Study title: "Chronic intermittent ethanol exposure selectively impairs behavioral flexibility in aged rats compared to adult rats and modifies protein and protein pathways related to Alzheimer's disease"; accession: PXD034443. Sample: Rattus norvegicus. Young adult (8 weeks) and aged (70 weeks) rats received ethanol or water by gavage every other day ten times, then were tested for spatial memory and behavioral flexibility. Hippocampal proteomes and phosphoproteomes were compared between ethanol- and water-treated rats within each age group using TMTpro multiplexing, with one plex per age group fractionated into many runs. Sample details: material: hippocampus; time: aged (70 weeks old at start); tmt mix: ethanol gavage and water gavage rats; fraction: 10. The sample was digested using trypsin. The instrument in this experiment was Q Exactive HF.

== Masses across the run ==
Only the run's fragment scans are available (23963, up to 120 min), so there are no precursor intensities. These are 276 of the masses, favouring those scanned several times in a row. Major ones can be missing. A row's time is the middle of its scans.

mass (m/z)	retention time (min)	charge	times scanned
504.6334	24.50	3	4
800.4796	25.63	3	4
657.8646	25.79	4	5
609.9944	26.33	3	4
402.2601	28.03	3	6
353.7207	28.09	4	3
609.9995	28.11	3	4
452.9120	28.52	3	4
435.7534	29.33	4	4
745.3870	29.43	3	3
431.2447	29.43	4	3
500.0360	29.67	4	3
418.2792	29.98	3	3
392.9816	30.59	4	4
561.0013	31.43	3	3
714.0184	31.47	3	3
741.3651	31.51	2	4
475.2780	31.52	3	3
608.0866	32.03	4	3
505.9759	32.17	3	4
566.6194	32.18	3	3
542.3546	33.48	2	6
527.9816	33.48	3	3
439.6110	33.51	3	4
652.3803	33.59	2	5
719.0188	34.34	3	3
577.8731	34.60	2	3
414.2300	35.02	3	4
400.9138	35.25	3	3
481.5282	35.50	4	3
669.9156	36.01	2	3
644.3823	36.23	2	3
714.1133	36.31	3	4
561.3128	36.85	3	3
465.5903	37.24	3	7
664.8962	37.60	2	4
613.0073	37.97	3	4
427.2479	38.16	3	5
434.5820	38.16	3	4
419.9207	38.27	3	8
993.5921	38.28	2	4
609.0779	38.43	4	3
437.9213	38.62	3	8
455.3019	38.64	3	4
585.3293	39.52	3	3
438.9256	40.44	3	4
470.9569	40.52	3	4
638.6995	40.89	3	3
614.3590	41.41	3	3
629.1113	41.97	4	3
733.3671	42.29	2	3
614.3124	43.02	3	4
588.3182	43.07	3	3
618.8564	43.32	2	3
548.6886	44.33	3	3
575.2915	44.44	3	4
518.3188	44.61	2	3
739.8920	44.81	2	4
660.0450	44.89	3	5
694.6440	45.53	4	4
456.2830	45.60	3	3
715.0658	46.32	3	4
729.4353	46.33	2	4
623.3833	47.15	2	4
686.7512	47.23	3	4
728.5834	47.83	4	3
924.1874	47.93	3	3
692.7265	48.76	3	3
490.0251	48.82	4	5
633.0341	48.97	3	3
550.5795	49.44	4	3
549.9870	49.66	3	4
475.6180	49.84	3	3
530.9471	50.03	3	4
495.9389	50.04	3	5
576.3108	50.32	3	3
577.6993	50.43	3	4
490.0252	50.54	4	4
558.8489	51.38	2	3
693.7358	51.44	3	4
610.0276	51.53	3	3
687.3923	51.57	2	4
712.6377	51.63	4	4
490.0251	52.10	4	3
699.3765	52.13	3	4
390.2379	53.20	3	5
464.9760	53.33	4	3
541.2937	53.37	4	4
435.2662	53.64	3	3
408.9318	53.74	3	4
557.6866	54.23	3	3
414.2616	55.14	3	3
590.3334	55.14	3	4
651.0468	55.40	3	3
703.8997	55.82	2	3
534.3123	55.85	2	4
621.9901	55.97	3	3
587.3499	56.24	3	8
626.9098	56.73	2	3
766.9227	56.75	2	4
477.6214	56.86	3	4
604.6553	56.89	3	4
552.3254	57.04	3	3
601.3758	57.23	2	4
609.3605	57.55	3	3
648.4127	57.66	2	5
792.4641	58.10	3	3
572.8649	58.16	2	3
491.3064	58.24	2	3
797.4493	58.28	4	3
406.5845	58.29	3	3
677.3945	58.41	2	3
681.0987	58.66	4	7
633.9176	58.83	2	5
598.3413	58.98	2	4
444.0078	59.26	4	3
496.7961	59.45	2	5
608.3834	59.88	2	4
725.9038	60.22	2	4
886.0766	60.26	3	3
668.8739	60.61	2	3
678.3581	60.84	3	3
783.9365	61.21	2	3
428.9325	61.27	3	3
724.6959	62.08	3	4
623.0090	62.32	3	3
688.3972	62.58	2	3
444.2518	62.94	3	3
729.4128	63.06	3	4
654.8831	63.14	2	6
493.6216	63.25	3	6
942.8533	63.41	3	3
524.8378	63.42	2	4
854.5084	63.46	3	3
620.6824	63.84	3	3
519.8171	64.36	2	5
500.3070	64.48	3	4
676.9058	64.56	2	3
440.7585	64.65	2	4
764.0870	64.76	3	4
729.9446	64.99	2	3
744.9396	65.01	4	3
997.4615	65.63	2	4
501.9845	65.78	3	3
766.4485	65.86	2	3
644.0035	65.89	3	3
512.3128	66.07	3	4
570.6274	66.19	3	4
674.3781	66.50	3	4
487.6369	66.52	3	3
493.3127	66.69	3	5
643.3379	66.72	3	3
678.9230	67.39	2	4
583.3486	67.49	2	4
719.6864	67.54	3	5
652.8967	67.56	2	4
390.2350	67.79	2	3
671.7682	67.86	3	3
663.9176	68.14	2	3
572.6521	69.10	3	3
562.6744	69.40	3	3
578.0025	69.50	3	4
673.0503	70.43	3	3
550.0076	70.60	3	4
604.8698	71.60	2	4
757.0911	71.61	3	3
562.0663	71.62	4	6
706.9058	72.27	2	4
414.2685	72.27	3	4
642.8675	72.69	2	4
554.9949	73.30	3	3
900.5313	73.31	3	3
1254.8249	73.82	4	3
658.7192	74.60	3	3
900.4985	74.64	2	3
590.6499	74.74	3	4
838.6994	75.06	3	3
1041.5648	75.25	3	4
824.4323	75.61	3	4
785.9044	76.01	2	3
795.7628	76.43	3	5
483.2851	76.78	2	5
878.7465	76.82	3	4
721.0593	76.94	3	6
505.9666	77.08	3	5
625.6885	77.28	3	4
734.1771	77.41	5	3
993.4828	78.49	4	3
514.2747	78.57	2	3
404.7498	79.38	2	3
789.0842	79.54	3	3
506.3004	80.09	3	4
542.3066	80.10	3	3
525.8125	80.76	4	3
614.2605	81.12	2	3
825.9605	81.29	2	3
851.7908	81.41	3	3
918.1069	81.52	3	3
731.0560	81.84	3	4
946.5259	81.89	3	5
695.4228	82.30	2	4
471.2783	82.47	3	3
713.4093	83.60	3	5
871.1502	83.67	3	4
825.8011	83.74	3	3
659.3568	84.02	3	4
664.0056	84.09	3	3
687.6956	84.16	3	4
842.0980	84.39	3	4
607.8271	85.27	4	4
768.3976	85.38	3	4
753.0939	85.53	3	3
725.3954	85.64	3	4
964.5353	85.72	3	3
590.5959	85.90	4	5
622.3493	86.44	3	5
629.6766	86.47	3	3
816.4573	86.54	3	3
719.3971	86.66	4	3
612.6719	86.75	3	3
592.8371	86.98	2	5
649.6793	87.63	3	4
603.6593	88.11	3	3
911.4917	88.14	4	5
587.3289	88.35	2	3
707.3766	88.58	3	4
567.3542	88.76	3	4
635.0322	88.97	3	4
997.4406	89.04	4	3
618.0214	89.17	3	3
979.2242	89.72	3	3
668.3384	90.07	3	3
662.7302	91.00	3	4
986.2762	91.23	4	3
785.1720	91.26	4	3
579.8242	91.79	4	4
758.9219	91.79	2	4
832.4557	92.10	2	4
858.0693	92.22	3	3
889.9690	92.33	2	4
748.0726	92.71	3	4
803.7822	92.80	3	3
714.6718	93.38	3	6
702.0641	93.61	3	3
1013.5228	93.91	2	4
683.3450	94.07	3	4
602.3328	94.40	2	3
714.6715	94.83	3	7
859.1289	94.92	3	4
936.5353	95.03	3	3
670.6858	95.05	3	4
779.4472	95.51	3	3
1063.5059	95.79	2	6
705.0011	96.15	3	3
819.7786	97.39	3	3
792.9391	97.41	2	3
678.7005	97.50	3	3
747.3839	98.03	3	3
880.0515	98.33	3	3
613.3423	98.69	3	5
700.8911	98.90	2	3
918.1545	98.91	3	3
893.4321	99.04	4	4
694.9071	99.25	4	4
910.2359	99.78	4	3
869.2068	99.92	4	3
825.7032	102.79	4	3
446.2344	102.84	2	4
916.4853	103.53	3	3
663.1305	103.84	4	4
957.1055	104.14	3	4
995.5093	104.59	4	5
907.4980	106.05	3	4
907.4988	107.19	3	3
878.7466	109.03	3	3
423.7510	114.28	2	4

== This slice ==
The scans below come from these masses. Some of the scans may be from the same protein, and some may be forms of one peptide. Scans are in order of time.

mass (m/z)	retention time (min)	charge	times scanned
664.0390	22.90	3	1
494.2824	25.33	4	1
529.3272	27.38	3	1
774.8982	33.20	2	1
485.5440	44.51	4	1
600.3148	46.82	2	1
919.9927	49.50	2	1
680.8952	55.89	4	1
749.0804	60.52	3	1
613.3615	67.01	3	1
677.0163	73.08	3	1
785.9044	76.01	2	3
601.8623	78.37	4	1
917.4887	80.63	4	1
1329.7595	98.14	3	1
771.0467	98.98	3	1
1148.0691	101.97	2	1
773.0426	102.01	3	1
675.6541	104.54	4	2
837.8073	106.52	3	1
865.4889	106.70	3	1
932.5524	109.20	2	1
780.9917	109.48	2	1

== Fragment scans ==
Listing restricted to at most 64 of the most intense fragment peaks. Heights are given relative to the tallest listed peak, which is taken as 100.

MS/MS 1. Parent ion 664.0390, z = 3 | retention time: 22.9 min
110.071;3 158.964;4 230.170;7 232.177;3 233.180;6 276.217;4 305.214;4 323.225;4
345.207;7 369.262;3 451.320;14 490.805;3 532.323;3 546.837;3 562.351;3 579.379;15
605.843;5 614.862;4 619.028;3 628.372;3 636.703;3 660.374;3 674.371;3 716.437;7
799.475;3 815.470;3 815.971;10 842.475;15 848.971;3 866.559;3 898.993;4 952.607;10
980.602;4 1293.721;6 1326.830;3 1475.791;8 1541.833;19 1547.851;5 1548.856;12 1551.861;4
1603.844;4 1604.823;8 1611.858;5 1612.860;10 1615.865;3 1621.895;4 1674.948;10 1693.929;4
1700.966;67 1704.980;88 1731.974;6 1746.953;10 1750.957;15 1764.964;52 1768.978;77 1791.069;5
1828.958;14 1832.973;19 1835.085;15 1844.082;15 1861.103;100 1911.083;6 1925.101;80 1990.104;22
Interpretation: (+304.21)-K(+304.21)ENM(+15.99)M(+15.99)HQK(+304.21) - high, 90%
Source protein: NADH-ubiquinone oxidoreductase chain 4 (Mt-nd4, P05508)
Fragment annotation:
  110.071 Imm-H
  305.214 whole tag
  369.262 b1^2
  451.320 y1
  490.805 b3^2
  562.351 y2-17
  579.379 y2
  716.437 y3
  799.475 y4-64
  866.559 b2
  952.607 a3
  980.602 b3
  1475.791 b7-64
  1990.104 precursor

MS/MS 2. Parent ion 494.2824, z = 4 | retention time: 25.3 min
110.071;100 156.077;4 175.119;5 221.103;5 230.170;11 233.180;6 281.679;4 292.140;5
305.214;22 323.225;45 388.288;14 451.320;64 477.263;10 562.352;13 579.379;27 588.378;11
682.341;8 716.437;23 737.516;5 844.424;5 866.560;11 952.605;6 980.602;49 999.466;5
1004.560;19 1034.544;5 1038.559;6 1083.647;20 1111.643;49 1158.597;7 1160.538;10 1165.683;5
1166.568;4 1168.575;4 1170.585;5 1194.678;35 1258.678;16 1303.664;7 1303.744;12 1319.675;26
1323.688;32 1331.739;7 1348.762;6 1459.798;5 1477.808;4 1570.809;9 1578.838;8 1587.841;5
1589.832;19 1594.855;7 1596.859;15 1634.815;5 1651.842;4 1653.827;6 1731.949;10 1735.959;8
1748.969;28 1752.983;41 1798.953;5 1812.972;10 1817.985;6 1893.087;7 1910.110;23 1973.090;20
Compared with scan 1, the neutral mass is about 15.99 Da lighter. Recurring here: scan 1's b2, b3, y1, y2 and y3.
Interpretation: (+304.21)-K(+304.21)ENMM(+15.99)HQK(+304.21) - high, 95%; or (+304.21)-K(+304.21)ENM(+15.99)MHQK(+304.21) - very low, 5%
Source protein: NADH-ubiquinone oxidoreductase chain 4 (Mt-nd4, P05508)
Fragment annotation (top candidate):
  110.071 Imm-H
  281.679 y2-17^2
  305.214 whole tag
  451.320 y1
  562.352 y2-17
  579.379 y2
  716.437 y3
  737.516 b1
  866.560 b2
  952.605 a3
  980.602 b3
  1083.647 a4
  1111.643 b4
  1194.678 b5-64
  1258.678 b5
  1331.739 b6-64
  1459.798 b7-64

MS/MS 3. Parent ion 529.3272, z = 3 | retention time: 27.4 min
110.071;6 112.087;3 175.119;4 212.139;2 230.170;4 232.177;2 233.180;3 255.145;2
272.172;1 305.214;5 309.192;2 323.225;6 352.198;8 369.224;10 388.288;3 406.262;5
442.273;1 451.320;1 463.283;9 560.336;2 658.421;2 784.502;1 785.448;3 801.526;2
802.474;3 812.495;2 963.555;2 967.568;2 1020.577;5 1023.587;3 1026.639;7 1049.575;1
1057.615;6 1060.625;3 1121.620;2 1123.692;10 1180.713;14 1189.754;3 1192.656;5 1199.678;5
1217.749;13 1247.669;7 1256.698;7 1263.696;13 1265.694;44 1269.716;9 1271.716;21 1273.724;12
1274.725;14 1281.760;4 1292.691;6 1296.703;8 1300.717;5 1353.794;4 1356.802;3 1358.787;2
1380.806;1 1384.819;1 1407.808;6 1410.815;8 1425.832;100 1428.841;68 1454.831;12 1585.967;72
Interpretation: (+304.21)-TGPPQK(+304.21)PPR - very high, 99%
Source protein: Protein-tyrosine kinase 2-beta (Ptk2b, P70600)
Fragment annotation:
  112.087 Imm-R-17
  175.119 y1
  255.145 y2-17
  272.172 y2
  305.214 whole tag
  352.198 y3-17
  369.224 y3
  406.262 b1
  463.283 b2
  560.336 b3
  784.502 y4-17
  785.448 b5
  801.526 y4
  1026.639 y6
  1123.692 y7
  1180.713 y8
  1189.754 a6
  1217.749 b6
  1585.967 precursor

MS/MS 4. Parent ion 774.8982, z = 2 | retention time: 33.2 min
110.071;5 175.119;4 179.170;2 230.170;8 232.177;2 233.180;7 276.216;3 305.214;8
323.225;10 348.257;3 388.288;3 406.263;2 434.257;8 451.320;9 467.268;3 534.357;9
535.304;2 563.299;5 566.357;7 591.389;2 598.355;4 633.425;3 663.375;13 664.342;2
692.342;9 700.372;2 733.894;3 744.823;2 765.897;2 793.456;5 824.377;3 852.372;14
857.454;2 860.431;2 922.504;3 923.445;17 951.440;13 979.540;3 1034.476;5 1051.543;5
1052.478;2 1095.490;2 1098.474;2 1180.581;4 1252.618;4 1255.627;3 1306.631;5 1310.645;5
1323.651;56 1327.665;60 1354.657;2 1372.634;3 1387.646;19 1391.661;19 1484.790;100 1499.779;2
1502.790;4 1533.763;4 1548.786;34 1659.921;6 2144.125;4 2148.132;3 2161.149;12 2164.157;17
Interpretation: (+304.21)-EEEC(+57.02)VM(+15.99)K(+304.21) - high, 90%
Source protein: Protein-tyrosine kinase 2-beta (Ptk2b, P70600)
Fragment annotation:
  305.214 whole tag
  406.263 a1
  434.257 b1
  451.320 y1
  534.357 y2-64
  535.304 a2
  563.299 b2
  598.355 y2
  633.425 y3-64
  664.342 a3
  692.342 b3
  765.897 precursor-18^2
  793.456 y4-64
  824.377 a4
  852.372 b4
  857.454 y4
  922.504 y5-64
  923.445 a5
  951.440 b5
  1034.476 b6-64
  1051.543 y6-64
  1098.474 b6
  1548.786 precursor

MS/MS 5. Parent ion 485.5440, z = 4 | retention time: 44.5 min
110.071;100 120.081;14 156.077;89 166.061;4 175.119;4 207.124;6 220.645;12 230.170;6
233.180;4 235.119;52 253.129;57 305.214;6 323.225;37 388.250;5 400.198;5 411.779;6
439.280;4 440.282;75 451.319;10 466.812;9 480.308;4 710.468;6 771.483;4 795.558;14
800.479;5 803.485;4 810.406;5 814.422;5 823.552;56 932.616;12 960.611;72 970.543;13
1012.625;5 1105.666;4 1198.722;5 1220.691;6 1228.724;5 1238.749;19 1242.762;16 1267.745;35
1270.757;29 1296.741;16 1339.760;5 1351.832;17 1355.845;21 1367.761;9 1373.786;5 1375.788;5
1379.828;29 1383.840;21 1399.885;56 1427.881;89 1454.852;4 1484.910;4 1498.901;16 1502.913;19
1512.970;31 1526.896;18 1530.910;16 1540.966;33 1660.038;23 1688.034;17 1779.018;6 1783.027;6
Interpretation: unidentified

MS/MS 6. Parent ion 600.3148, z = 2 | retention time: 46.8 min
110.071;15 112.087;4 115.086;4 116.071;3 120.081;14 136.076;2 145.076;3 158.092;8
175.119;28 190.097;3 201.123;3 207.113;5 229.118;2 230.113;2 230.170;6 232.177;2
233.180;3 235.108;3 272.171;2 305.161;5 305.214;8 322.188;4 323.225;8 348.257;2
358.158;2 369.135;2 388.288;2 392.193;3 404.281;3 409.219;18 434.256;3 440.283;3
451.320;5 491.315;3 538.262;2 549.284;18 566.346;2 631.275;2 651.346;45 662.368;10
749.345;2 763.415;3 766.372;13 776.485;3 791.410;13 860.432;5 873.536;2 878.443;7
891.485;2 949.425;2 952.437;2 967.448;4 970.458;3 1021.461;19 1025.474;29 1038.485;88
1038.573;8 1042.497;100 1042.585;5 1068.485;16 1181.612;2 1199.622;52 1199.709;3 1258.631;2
Interpretation: (+304.21)-EDLESFR - very high, 99%
Source protein: Zinc finger protein 483 (Zfp483, A6KDV6)
Fragment annotation:
  112.087 Imm-R-17
  120.081 Imm-F
  158.092 y1-17
  175.119 y1
  305.161 y2-17
  305.214 whole tag
  322.188 y2
  358.158 int. DLE
  392.193 y3-17
  409.219 y3
  434.256 b1
  538.262 y4
  549.284 b2
  651.346 y5
  662.368 b3
  749.345 y6-17
  763.415 a4
  766.372 y6
  791.410 b4
  860.432 b5-18
  878.443 b5
  1199.622 precursor

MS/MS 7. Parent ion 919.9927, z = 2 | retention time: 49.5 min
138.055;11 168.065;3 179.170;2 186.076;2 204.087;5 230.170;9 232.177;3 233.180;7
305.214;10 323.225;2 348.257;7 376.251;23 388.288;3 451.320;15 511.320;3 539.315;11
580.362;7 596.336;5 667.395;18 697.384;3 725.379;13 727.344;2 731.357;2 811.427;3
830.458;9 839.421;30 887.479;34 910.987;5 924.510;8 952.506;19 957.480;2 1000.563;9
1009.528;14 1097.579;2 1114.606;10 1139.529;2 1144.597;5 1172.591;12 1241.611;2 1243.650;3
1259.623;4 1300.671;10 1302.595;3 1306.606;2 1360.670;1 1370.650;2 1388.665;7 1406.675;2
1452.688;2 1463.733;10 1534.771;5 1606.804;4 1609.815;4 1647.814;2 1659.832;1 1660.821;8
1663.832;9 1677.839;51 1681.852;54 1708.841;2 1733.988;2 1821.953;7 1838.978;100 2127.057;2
Interpretation: (+304.21)-AYGENIGYSEK(+304.21) - very high, 99%
Source protein: Sodium/potassium-transporting ATPase subunit beta-1 (Atp1b1, P07340)
Fragment annotation:
  305.214 whole tag
  348.257 a1
  376.251 b1
  451.320 y1
  511.320 a2
  539.315 b2
  580.362 y2
  596.336 b3
  667.395 y3
  697.384 a4
  725.379 b4
  811.427 a5
  830.458 y4
  839.421 b5
  887.479 y5
  910.987 precursor-18^2
  924.510 a6
  952.506 b6
  1000.563 y6
  1009.528 b7
  1097.579 y7-17
  1114.606 y7
  1144.597 a8
  1172.591 b8
  1241.611 b9-18
  1243.650 y8
  1259.623 b9
  1300.671 y9
  1360.670 a10
  1370.650 b10-18
  1388.665 b10
  1463.733 y10
  1838.978 precursor

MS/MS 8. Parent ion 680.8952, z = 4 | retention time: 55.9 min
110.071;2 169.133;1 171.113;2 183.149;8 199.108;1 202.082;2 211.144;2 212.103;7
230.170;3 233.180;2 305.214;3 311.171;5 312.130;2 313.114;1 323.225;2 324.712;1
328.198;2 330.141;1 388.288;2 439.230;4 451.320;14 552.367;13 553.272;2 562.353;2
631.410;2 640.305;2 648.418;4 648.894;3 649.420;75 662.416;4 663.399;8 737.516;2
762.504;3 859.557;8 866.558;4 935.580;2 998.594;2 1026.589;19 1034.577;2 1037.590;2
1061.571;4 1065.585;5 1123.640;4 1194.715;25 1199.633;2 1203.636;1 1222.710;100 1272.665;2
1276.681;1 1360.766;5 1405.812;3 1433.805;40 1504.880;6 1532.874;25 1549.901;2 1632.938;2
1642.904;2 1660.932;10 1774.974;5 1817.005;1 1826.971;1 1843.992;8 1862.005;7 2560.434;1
Interpretation: (+304.21)-K(+304.21)EC(+57.02)PVPNVQNSPIPTK(+304.21) - very high, 99%
Source protein: AP2-associated protein kinase 1 (Aak1, P0C1X8)
Fragment annotation:
  171.113 int. PT-28
  183.149 int. PI-28
  199.108 int. PT
  202.082 int. NS
  211.144 int. PI
  212.103 int. PN
  305.214 whole tag
  311.171 int. VPN
  312.130 int. QNS-18
  330.141 int. QNS
  439.230 int. PNVQ
  451.320 y1
  552.367 y2
  553.272 int. PNVQN
  631.410 y3-18
  640.305 int. PNVQNS
  649.420 y3
  737.516 b1
  762.504 y4
  859.557 y5
  866.558 b2
  998.594 a3
  1026.589 b3
  1123.640 b4
  1194.715 a5
  1222.710 b5
  1405.812 a7
  1433.805 b7
  1504.880 a8
  1532.874 b8
  1632.938 a9
  1660.932 b9
  1774.974 b10
  1843.992 b11-18
  1862.005 b11

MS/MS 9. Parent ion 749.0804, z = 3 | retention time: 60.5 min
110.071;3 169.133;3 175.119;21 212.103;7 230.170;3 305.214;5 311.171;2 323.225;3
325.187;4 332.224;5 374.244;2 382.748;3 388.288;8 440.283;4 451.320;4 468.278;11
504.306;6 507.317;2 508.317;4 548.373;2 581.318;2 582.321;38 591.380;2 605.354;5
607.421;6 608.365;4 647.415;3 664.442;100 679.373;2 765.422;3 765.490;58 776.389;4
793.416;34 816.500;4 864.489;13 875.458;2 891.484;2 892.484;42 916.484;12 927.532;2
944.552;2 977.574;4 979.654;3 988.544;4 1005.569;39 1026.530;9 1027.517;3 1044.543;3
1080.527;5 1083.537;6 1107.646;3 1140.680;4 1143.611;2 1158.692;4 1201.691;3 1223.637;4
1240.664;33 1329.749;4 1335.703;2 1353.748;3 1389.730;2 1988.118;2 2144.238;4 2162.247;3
Interpretation: (+304.21)-YNPNVLPVQC(+47.98)TGK(+304.21)R - high, 90%
Source protein: Sodium/potassium-transporting ATPase subunit beta-1 (Atp1b1, P07340)
Fragment annotation:
  175.119 y1
  212.103 int. NP
  305.214 whole tag
  311.171 int. PNV
  325.187 int. PVQ
  374.244 y4-18^2
  440.283 a1
  468.278 b1
  582.321 b2
  591.380 int. TGK(+304.21)
  607.421 y2
  647.415 y3-17
  664.442 y3
  679.373 b3
  765.422 a4
  765.490 y4
  776.389 b4-17
  793.416 b4
  864.489 a5
  875.458 b5-17
  892.484 b5
  916.484 y5
  977.574 a6
  988.544 b6-17
  1005.569 b6
  1026.530 y6-18
  1027.517 y6-17
  1044.543 y6
  1143.611 y7
  1201.691 b8
  1223.637 y8-17
  1240.664 y8
  1329.749 b9
  1353.748 y9

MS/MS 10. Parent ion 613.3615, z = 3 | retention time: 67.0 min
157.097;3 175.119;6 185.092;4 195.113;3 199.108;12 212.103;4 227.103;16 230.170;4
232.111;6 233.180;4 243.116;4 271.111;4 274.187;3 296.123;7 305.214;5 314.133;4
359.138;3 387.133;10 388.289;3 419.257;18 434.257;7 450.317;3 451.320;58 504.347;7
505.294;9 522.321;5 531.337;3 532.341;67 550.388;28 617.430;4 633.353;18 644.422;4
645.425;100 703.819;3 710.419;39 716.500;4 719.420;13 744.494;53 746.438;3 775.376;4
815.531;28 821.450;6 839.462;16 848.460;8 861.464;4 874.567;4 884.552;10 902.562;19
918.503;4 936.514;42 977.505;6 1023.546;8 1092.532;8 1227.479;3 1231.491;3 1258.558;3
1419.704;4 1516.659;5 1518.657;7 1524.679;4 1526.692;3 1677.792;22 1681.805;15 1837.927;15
Interpretation: (+304.21)-NILVASPEC(+57.02)VK(+304.21) - very high, 99%
Source protein: Protein-tyrosine kinase 2-beta (Ptk2b, P70600)
Fragment annotation:
  157.097 int. SP-28
  185.092 int. SP
  199.108 int. PE-28
  227.103 int. PE
  296.123 int. SPE-18
  305.214 whole tag
  314.133 int. SPE
  387.133 int. PEC(+57.02)
  419.257 b1
  451.320 y1
  504.347 a2
  532.341 b2
  550.388 y2
  617.430 a3
  645.425 b3
  710.419 y3
  716.500 a4
  744.494 b4
  815.531 b5
  821.450 y4-18
  839.462 y4
  874.567 a6
  884.552 b6-18
  902.562 b6
  918.503 y5-18
  936.514 y5
  1023.546 y6
Another precursor seems to contribute: (+304.21)-EAQLDEEGQFLVR/3 at m/z 613.33, with y1 175.119, y2 274.187, b2 505.294, b3 633.353, y6 719.420, b4 746.438, y7 848.460, b5 861.464, y8 977.505, y9 1092.532

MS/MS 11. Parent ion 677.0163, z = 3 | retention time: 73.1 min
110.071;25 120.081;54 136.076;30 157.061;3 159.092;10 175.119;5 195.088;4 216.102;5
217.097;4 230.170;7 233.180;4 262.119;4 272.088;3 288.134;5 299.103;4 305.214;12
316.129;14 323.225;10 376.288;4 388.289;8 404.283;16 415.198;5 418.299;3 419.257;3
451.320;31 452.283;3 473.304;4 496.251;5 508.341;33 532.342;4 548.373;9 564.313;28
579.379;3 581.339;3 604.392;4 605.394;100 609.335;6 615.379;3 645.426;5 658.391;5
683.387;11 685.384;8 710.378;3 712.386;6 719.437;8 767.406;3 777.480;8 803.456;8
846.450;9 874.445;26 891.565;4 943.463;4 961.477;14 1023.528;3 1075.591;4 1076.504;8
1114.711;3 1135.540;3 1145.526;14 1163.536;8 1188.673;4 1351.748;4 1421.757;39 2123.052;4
Interpretation: (+304.21)-VC(+57.02)FYSN(+0.98)SFNPGK(+304.21) - very high, 99%
Source protein: Protein-tyrosine kinase 2-beta (Ptk2b, P70600)
Fragment annotation:
  120.081 Imm-F
  136.076 Imm-Y
  262.119 int. FN
  305.214 whole tag
  376.288 a1
  404.283 b1
  451.320 y1
  508.341 y2
  564.313 b2
  605.394 y3
  683.387 a3
  719.437 y4
  846.450 a4
  874.445 b4
  943.463 b5-18
  961.477 b5
  1076.504 b6
  1135.540 a7
  1145.526 b7-18
  1163.536 b7

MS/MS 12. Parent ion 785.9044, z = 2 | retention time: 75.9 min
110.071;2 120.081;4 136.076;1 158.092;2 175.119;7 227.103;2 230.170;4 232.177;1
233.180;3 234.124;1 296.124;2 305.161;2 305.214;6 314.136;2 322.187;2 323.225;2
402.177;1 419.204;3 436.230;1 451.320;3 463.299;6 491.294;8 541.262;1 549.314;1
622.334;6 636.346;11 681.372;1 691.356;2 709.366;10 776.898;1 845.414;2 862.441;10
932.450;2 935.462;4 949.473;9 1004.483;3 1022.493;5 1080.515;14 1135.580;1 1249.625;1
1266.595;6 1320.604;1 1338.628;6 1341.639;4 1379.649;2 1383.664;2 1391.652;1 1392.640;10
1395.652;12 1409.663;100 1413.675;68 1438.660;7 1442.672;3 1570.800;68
Interpretation: (+304.21)-WMSPESINFR - very high, 99%
Source protein: Protein-tyrosine kinase 2-beta (Ptk2b, P70600)
Fragment annotation:
  120.081 Imm-F
  158.092 y1-17
  175.119 y1
  296.124 int. SPE-18
  305.161 y2-17
  305.214 whole tag
  314.136 int. SPE
  322.187 y2
  419.204 y3-17
  436.230 y3
  463.299 a1
  491.294 b1
  541.262 int. PESIN
  549.314 y4
  622.334 b2
  636.346 y5
  681.372 a3
  691.356 b3-18
  709.366 b3
  776.898 precursor-18^2
  845.414 y7-17
  862.441 y7
  932.450 y8-17
  935.462 b5
  949.473 y8
  1004.483 b6-18
  1022.493 b6
  1080.515 y9
  1135.580 b7
  1249.625 b8
  1570.800 precursor

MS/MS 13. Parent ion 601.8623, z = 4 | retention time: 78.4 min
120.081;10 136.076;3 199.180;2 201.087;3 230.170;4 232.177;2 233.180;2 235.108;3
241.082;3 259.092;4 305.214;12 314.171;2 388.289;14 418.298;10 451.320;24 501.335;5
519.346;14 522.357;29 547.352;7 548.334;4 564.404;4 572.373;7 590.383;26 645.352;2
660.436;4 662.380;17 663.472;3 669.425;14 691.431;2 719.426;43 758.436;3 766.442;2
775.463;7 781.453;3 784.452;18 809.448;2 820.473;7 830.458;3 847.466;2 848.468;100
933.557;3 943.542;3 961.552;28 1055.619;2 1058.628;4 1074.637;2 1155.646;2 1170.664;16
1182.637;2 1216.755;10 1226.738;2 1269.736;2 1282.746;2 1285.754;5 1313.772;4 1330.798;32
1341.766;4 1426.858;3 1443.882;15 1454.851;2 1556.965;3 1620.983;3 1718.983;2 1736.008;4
Interpretation: (+304.21)-LTAEELLNK(+304.21)DFAK(+304.21) - very high, 99%
Source protein: AP2-associated protein kinase 1 (Aak1, P0C1X8)
Fragment annotation:
  120.081 Imm-F
  201.087 int. AE
  241.082 int. EE-18
  259.092 int. EE
  305.214 whole tag
  418.298 b1
  451.320 y1
  501.335 b2-18
  519.346 b2
  522.357 y2
  547.352 int. NK(+304.21)
  548.334 int. K(+304.21)D
  572.373 b3-18
  590.383 b3
  660.436 int. LNK(+304.21)
  662.380 int. NK(+304.21)D
  669.425 y3
  691.431 a4
  719.426 b4
  766.442 y4-18
  775.463 int. LNK(+304.21)D
  784.452 y4
  809.448 int. NK(+304.21)DF
  820.473 a5
  830.458 b5-18
  848.468 b5
  933.557 a6
  943.542 y11^2
  961.552 b6
  1074.637 b7
  1170.664 b8-18
  1216.755 y5
  1313.772 y6-17
  1330.798 y6
  1426.858 y7-17
  1443.882 y7
  1556.965 y8
  1620.983 b9
  1718.983 b10-17
  1736.008 b10

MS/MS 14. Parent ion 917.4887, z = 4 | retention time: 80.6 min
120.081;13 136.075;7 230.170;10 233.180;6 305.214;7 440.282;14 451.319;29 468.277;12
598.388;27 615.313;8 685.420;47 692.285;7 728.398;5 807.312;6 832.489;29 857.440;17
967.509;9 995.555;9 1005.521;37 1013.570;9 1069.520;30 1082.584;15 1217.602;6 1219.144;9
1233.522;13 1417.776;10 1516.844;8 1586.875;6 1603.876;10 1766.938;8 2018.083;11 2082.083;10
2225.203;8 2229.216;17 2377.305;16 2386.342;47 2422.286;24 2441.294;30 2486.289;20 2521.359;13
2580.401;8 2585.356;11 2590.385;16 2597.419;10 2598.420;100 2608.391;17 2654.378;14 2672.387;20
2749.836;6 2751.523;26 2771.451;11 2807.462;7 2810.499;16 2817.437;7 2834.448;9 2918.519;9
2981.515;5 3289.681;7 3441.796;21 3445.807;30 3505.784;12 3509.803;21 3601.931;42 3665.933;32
Interpretation: (+304.21)-YM(+15.99)LEPDPDK(+304.21)RPDIYQVSYFSFK(+304.21) - very high, 99%
Source protein: AP2-associated protein kinase 1 (Aak1, P0C1X8)
Fragment annotation:
  120.081 Imm-F
  136.075 Imm-Y
  305.214 whole tag
  440.282 a1
  451.319 y1
  468.277 b1
  598.388 y2
  615.313 b2
  685.420 y3
  728.398 b3
  832.489 y4
  857.440 b4
  995.555 y5
  1005.521 b6-64
  1013.570 int. PDPDK(+304.21)R
  1069.520 b6
  1082.584 y6
  1217.602 b8-64
  2018.083 b12-64
  2082.083 b12
  2386.342 y14
  2422.286 b15-64
  2486.289 b15
  2521.359 b16-64
  2580.401 y16-18
  2585.356 b16
  2598.420 y16
  2608.391 b17-64
  2654.378 b17-18
  2672.387 b17
  2771.451 b18-64
  2810.499 y18
  2817.437 b18-18
  2918.519 b19-64

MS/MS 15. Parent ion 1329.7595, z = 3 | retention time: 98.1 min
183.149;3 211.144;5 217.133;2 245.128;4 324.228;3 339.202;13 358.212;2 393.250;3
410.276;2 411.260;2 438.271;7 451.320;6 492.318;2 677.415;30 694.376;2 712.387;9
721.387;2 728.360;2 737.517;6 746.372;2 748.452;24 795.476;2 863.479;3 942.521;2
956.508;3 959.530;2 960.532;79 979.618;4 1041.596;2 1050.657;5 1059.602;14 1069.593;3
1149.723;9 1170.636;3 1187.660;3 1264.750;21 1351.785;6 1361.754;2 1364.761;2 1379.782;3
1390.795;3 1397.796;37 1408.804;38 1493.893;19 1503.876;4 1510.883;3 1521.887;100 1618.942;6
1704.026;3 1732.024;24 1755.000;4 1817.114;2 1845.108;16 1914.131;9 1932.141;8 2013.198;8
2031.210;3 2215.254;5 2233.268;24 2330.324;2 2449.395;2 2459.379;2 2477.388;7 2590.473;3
Interpretation: (+304.21)-K(+304.21)GGQAVDSGIPLLSVSDPFIPLQVPDAPEK(+304.21) - very high, 99%
Source protein: AP2-associated protein kinase 1 (Aak1, P0C1X8)
Fragment annotation:
  183.149 int. IP-28
  211.144 int. IP
  217.133 int. PF-28
  245.128 int. PF
  324.228 int. IPL
  339.202 int. PLQ
  358.212 int. PFI
  411.260 int. PLLS
  438.271 int. PLQV
  451.320 y1
  677.415 y3
  737.517 b1
  748.452 y4
  863.479 y5
  942.521 y6-18
  960.532 y6
  979.618 b4
  1041.596 y7-18
  1050.657 b5
  1059.602 y7
  1149.723 b6
  1170.636 y8-17
  1187.660 y8
  1264.750 b7
  1351.785 b8
  1379.782 y10-18
  1390.795 b9-18
  1397.796 y10
  1408.804 b9
  1493.893 a10
  1503.876 b10-18
  1510.883 y11
  1521.887 b10
  1618.942 b11
  1704.026 a12
  1732.024 b12
  1755.000 y13
  1817.114 a13
  1845.108 b13
  1914.131 b14-18
  1932.141 b14
  2013.198 b15-18
  2031.210 b15
  2215.254 b17-18
  2233.268 b17
  2330.324 b18
  2449.395 a19
  2459.379 b19-18
  2477.388 b19
  2590.473 b20

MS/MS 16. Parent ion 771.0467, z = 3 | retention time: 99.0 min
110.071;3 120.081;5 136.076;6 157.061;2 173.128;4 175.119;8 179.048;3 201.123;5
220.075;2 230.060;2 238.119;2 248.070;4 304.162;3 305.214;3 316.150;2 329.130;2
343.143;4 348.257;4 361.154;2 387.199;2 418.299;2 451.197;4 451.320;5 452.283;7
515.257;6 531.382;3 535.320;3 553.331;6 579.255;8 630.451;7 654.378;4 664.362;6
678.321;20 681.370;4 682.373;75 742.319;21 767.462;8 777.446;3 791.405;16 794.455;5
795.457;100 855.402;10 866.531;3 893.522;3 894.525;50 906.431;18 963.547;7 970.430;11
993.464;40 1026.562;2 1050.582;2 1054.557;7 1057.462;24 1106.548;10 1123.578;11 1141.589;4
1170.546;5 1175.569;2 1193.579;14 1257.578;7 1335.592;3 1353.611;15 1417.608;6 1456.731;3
Interpretation: (+304.21)-FTELVC(+57.02)SLSDIYQM(+15.99)ER - very high, 99%
Source protein: Protein-tyrosine kinase 2-beta (Ptk2b, P70600)
Fragment annotation:
  120.081 Imm-F
  136.076 Imm-Y
  173.128 int. SL-28
  175.119 y1
  201.123 int. SL
  220.075 int. C(+57.02)S-28
  230.060 int. C(+57.02)S-18
  248.070 int. C(+57.02)S
  304.162 y2
  305.214 whole tag
  316.150 int. LSD
  343.143 int. C(+57.02)SL-18
  361.154 int. C(+57.02)SL
  387.199 y3-64
  451.197 y3
  452.283 b1
  515.257 y4-64
  535.320 b2-18
  553.331 b2
  579.255 y4
  654.378 a3
  664.362 b3-18
  678.321 y5-64
  682.373 b3
  742.319 y5
  767.462 a4
  777.446 b4-18
  791.405 y6-64
  795.457 b4
  855.402 y6
  866.531 a5
  894.525 b5
  906.431 y7-64
  970.430 y7
  993.464 y8-64
  1026.562 a6
  1054.557 b6
  1057.462 y8
  1106.548 y9-64
  1123.578 b7-18
  1141.589 b7
  1170.546 y9
  1193.579 y10-64
  1257.578 y10
  1353.611 y11-64
  1417.608 y11
  1456.731 b10

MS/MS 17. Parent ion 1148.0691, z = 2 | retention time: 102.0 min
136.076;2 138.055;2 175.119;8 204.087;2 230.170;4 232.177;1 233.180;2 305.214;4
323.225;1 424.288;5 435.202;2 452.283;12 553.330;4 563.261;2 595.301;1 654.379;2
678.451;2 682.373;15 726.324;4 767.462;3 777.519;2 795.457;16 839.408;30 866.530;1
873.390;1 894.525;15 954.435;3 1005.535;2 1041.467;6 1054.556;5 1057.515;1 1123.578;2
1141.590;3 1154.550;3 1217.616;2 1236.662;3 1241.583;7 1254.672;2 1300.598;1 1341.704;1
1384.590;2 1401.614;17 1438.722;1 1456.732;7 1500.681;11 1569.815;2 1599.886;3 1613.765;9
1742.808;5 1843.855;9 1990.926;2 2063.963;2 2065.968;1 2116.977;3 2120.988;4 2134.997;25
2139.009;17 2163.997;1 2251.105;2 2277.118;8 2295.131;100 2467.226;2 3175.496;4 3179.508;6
Relative to scan 16, the neutral mass is about 15.99 Da lighter. Shared peaks include scan 16's b2, b3, b4, b5, b6, b7, b10 and y1. Shifted by that mass: scan 16's y3 to 435.202, y4 to 563.261, y5 to 726.324, y6 to 839.408, y7 to 954.435.
Interpretation: (+304.21)-FTELVC(+57.02)SLSDIYQMER - very high, 99%
Source protein: Protein-tyrosine kinase 2-beta (Ptk2b, P70600)
Fragment annotation:
  136.076 Imm-Y
  175.119 y1
  305.214 whole tag
  424.288 a1
  435.202 y3
  452.283 b1
  553.330 b2
  563.261 y4
  654.379 a3
  682.373 b3
  726.324 y5
  767.462 a4
  795.457 b4
  839.408 y6
  866.530 a5
  894.525 b5
  954.435 y7
  1041.467 y8
  1054.556 b6
  1123.578 b7-18
  1141.590 b7
  1154.550 y9
  1236.662 b8-18
  1241.583 y10
  1254.672 b8
  1341.704 b9
  1384.590 y11-17
  1401.614 y11
  1438.722 b10-18
  1456.732 b10
  1500.681 y12
  1569.815 b11
  1613.765 y13
  1742.808 y14
  1843.855 y15
  2295.131 precursor

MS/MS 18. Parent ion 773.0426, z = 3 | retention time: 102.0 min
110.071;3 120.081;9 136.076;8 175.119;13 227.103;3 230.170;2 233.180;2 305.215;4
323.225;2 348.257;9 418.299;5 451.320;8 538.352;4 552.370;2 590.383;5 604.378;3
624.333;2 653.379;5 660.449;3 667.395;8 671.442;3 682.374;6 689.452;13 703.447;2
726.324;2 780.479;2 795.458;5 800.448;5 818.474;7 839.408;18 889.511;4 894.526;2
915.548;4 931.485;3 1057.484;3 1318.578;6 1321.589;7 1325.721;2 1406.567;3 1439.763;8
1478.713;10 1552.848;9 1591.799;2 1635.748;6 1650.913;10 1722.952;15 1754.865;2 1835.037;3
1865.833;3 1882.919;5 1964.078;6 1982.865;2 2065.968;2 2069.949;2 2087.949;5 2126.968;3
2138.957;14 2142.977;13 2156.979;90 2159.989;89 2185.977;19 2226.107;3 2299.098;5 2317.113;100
Compared with scan 17, this peptide measures about 21.98 Da heavier. Recurring here: scan 17's b3, b4, b5, y1, y5 and y6. Moved by the same mass: scan 17's b10 to 1478.713, b11 to 1591.799, y13 to 1635.748, y15 to 1865.833.
Interpretation: (+304.21)-FTELVC(+57.02)SLSDIYQMER plus a sodium ion in place of a proton (+21.982 Da), site not determined - high, 90%
Source protein: Protein-tyrosine kinase 2-beta (Ptk2b, P70600)
Fragment annotation:
  120.081 Imm-F
  136.076 Imm-Y
  175.119 y1
  305.215 whole tag
  682.374 b3
  726.324 y5
  795.458 b4
  839.408 y6
  894.526 b5
  1406.567 y11-17
  1478.713 b10
  1591.799 b11
  1635.748 y13
  1754.865 b12
  1865.833 y15
  1882.919 b13
  2317.113 precursor

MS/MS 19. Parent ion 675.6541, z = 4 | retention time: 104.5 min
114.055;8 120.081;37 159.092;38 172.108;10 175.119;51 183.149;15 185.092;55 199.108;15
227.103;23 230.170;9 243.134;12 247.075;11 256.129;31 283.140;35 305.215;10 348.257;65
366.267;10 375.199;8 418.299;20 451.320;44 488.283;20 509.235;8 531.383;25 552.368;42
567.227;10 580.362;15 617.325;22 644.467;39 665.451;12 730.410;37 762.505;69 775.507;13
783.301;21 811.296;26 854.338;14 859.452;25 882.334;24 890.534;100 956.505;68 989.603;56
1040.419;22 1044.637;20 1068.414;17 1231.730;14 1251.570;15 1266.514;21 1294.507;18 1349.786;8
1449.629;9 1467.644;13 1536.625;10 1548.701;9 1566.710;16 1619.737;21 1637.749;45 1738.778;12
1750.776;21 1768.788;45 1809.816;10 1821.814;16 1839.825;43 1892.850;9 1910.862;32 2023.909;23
Interpretation: (+304.21)-ILIMDVIEVVPEPGQPLTK(+304.21) - very high, 99%
Source protein: Cleavage and polyadenylation specific factor 1 (Cpsf1, A0A0G2JYV2)
Fragment annotation:
  283.140 int. PGQ
  305.215 whole tag
  418.299 b1
  451.320 y1
  509.235 int. PEPGQ
  531.383 b2
  552.368 y2
  644.467 b3
  665.451 y3
  762.505 y4
  775.507 b4
  890.534 b5
  989.603 b6
  1044.637 y7
  1231.730 b8

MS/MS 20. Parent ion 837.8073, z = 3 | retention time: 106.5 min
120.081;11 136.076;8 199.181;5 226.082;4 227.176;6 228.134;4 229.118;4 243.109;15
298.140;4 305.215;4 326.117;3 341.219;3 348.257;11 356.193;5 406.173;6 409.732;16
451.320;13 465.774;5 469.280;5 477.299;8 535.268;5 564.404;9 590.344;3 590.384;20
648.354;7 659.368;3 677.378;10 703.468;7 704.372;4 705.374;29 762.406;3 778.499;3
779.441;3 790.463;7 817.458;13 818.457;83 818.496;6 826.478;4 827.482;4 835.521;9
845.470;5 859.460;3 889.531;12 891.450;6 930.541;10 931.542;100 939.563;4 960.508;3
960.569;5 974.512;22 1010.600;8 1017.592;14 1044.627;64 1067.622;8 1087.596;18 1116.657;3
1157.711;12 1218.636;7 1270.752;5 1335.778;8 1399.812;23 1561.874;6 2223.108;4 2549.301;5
Interpretation: (+304.21)-GDLSPAELMMLTIGDVIK(+304.21) - high, 90%
Source protein: Elongator complex protein 3 (Elp3, D4ACM1)
Fragment annotation:
  305.215 whole tag
  451.320 y1
  564.404 y2
  590.344 b3
  659.368 b4-18
  677.378 b4
  778.499 y4
  818.496 y5-17
  835.521 y5
  845.470 b6
  974.512 b7
  1087.596 b8
  1218.636 b9

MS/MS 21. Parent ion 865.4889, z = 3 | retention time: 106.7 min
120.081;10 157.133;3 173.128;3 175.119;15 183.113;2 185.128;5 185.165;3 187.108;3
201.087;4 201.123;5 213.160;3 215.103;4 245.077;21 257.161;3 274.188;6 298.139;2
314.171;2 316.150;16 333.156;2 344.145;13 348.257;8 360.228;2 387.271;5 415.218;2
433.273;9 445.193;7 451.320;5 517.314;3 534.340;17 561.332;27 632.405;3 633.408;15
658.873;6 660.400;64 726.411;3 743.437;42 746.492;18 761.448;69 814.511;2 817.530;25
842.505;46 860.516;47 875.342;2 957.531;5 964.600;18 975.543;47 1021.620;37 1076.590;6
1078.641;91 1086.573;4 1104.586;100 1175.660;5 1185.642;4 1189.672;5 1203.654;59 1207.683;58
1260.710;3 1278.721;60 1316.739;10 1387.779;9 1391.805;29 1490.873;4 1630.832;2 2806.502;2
Interpretation: (+304.21)-QQVTVDEVLAEGGFALVFLVR - very high, 99%
Source protein: AP2-associated protein kinase 1 (Aak1, P0C1X8)
Fragment annotation:
  120.081 Imm-F
  157.133 int. LA-28
  173.128 int. VT-28
  175.119 y1
  183.113 int. VT-18
  185.128 int. LA
  185.165 int. VL-28
  187.108 int. VD-28
  201.087 int. AE
  201.123 int. VT
  213.160 int. VL
  215.103 int. VD
  245.077 int. DE
  257.161 y2-17
  274.188 y2
  298.139 int. TVD-18
  314.171 int. LAE
  316.150 int. TVD
  333.156 int. GGFA
  344.145 int. VDE
  360.228 int. LVF
  387.271 y3
  415.218 int. VTVD
  433.273 b1
  445.193 int. TVDE
  517.314 y4-17
  534.340 y4
  561.332 b2
  632.405 a3
  633.408 y5
  660.400 b3
  743.437 b4-18
  746.492 y6
  761.448 b4
  817.530 y7
  842.505 b5-18
  860.516 b5
  957.531 b6-18
  964.600 y8
  975.543 b6
  1021.620 y9
  1076.590 a7
  1078.641 y10
  1086.573 b7-18
  1104.586 b7
  1175.660 a8
  1185.642 b8-18
  1189.672 y11-18
  1203.654 b8
  1207.683 y11
  1260.710 y12-18
  1278.721 y12
  1316.739 b9
  1387.779 b10
  1391.805 y13
  1490.873 y14

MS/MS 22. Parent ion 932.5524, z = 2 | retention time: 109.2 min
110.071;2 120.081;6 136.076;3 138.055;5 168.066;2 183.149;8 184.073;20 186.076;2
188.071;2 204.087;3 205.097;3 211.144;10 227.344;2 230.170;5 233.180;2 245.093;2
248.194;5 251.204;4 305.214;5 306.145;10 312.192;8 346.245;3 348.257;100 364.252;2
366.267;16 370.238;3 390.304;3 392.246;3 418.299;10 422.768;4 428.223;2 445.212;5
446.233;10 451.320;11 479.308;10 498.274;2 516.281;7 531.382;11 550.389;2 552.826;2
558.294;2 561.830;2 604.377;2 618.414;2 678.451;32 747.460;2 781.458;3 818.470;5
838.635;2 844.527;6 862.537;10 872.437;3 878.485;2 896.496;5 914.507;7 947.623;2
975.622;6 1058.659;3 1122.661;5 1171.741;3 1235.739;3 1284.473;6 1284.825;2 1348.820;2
Interpretation: (+304.21)-IIFPSIM(+15.99)LLPLTW - very high, 99%
Source protein: NADH-ubiquinone oxidoreductase chain 4 (Mt-nd4, P05508)
Fragment annotation:
  120.081 Imm-F
  205.097 y1
  305.214 whole tag
  306.145 y2
  312.192 int. PLT
  390.304 a1
  418.299 b1
  445.212 int. PSIM(+15.99)
  498.274 y4-18
  516.281 y4
  531.382 b2
  558.294 int. PSIM(+15.99)L
  678.451 b3
  844.527 b5-18
  862.537 b5
  947.623 a6
  975.622 b6
  1058.659 b7-64
  1122.661 b7
  1171.741 b8-64
  1235.739 b8
  1284.825 b9-64
  1348.820 b9

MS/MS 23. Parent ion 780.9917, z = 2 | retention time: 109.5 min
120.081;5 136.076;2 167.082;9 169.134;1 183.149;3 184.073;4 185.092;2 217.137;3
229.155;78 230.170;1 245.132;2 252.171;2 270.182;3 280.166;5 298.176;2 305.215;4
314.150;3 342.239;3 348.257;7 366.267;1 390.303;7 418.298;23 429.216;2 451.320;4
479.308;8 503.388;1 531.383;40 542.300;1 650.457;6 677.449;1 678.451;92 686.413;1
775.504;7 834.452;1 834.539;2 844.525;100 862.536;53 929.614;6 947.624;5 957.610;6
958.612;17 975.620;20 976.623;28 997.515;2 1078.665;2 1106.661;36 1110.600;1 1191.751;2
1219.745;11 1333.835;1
Compared with scan 22, this peptide measures about 303.12 Da lighter. Shared peaks include scan 22's b1, b2, b3, b5 and b6.
Interpretation: (+304.21)-IIFPSIMLLPL - very high, 99%
Source protein: NADH-ubiquinone oxidoreductase chain 4 (Mt-nd4, P05508)
Fragment annotation:
  120.081 Imm-F
  167.082 int. PS-18
  185.092 int. PS
  217.137 int. IM-28
  229.155 y2
  245.132 int. IM
  280.166 int. PSI-18
  298.176 int. PSI
  305.215 whole tag
  342.239 y3
  390.303 a1
  418.298 b1
  429.216 int. PSIM
  503.388 a2
  531.383 b2
  542.300 int. PSIML
  650.457 a3
  678.451 b3
  775.504 b4
  834.539 a5
  844.525 b5-18
  862.536 b5
  947.624 a6
  957.610 b6-18
  975.620 b6
  1078.665 a7
  1106.661 b7
  1191.751 a8
  1219.745 b8

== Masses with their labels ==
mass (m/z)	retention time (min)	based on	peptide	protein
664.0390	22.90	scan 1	(+304.21)-K(+304.21)ENM(+15.99)M(+15.99)HQK(+304.21)	Mt-nd4
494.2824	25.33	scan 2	(+304.21)-K(+304.21)ENMM(+15.99)HQK(+304.21) (site uncertain)	Mt-nd4
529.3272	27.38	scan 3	(+304.21)-TGPPQK(+304.21)PPR	Ptk2b
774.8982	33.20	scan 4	(+304.21)-EEEC(+57.02)VM(+15.99)K(+304.21)	Ptk2b
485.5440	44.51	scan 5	unlabelled	-
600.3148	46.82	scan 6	(+304.21)-EDLESFR	Zfp483
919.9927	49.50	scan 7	(+304.21)-AYGENIGYSEK(+304.21)	Atp1b1
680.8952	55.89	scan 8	(+304.21)-K(+304.21)EC(+57.02)PVPNVQNSPIPTK(+304.21)	Aak1
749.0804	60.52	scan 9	(+304.21)-YNPNVLPVQC(+47.98)TGK(+304.21)R	Atp1b1
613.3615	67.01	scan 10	(+304.21)-NILVASPEC(+57.02)VK(+304.21)	Ptk2b
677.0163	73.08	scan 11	(+304.21)-VC(+57.02)FYSN(+0.98)SFNPGK(+304.21)	Ptk2b
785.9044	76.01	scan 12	(+304.21)-WMSPESINFR	Ptk2b
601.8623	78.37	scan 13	(+304.21)-LTAEELLNK(+304.21)DFAK(+304.21)	Aak1
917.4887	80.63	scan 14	(+304.21)-YM(+15.99)LEPDPDK(+304.21)RPDIYQVSYFSFK(+304.21)	Aak1
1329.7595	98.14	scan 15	(+304.21)-K(+304.21)GGQAVDSGIPLLSVSDPFIPLQVPDAPEK(+304.21)	Aak1
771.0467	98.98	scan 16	(+304.21)-FTELVC(+57.02)SLSDIYQM(+15.99)ER	Ptk2b
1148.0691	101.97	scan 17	(+304.21)-FTELVC(+57.02)SLSDIYQMER	Ptk2b
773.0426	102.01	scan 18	(+304.21)-FTELVC(+57.02)SLSDIYQMER with a sodium ion in place of a proton (+21.982 Da); the site is not settled	Ptk2b
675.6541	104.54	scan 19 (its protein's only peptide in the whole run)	(+304.21)-ILIMDVIEVVPEPGQPLTK(+304.21)	Cpsf1 (rests on one peptide)
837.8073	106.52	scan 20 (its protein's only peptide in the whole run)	(+304.21)-GDLSPAELMMLTIGDVIK(+304.21)	Elp3 (rests on one peptide)
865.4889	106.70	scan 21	(+304.21)-QQVTVDEVLAEGGFALVFLVR	Aak1
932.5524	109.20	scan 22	(+304.21)-IIFPSIM(+15.99)LLPLTW	Mt-nd4
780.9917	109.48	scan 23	(+304.21)-IIFPSIMLLPL	Mt-nd4

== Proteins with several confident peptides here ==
- Scans 1, 2, 22 and 23: 3 peptides of NADH-ubiquinone oxidoreductase chain 4 (Mt-nd4, P05508). These scans cover residues 4-16 and 86-93 of its 459 residues.
- Scans 3, 4, 10, 11, 12, 16, 17 and 18: 6 peptides of Protein-tyrosine kinase 2-beta (Ptk2b, P70600). These scans cover residues 43-54, 243-249, 554-564, 591-600, 672-687 and 853-861 of its 1009 residues.
- Scans 7 and 9: 2 peptides of Sodium/potassium-transporting ATPase subunit beta-1 (Atp1b1, P07340). These scans cover residues 205-218 and 279-289 of its 304 residues.
- Scans 8, 13, 14, 15 and 21: 5 peptides of AP2-associated protein kinase 1 (Aak1, P0C1X8). These scans cover residues 44-64, 291-312, 316-331, 707-719 and 762-791 of its 962 residues.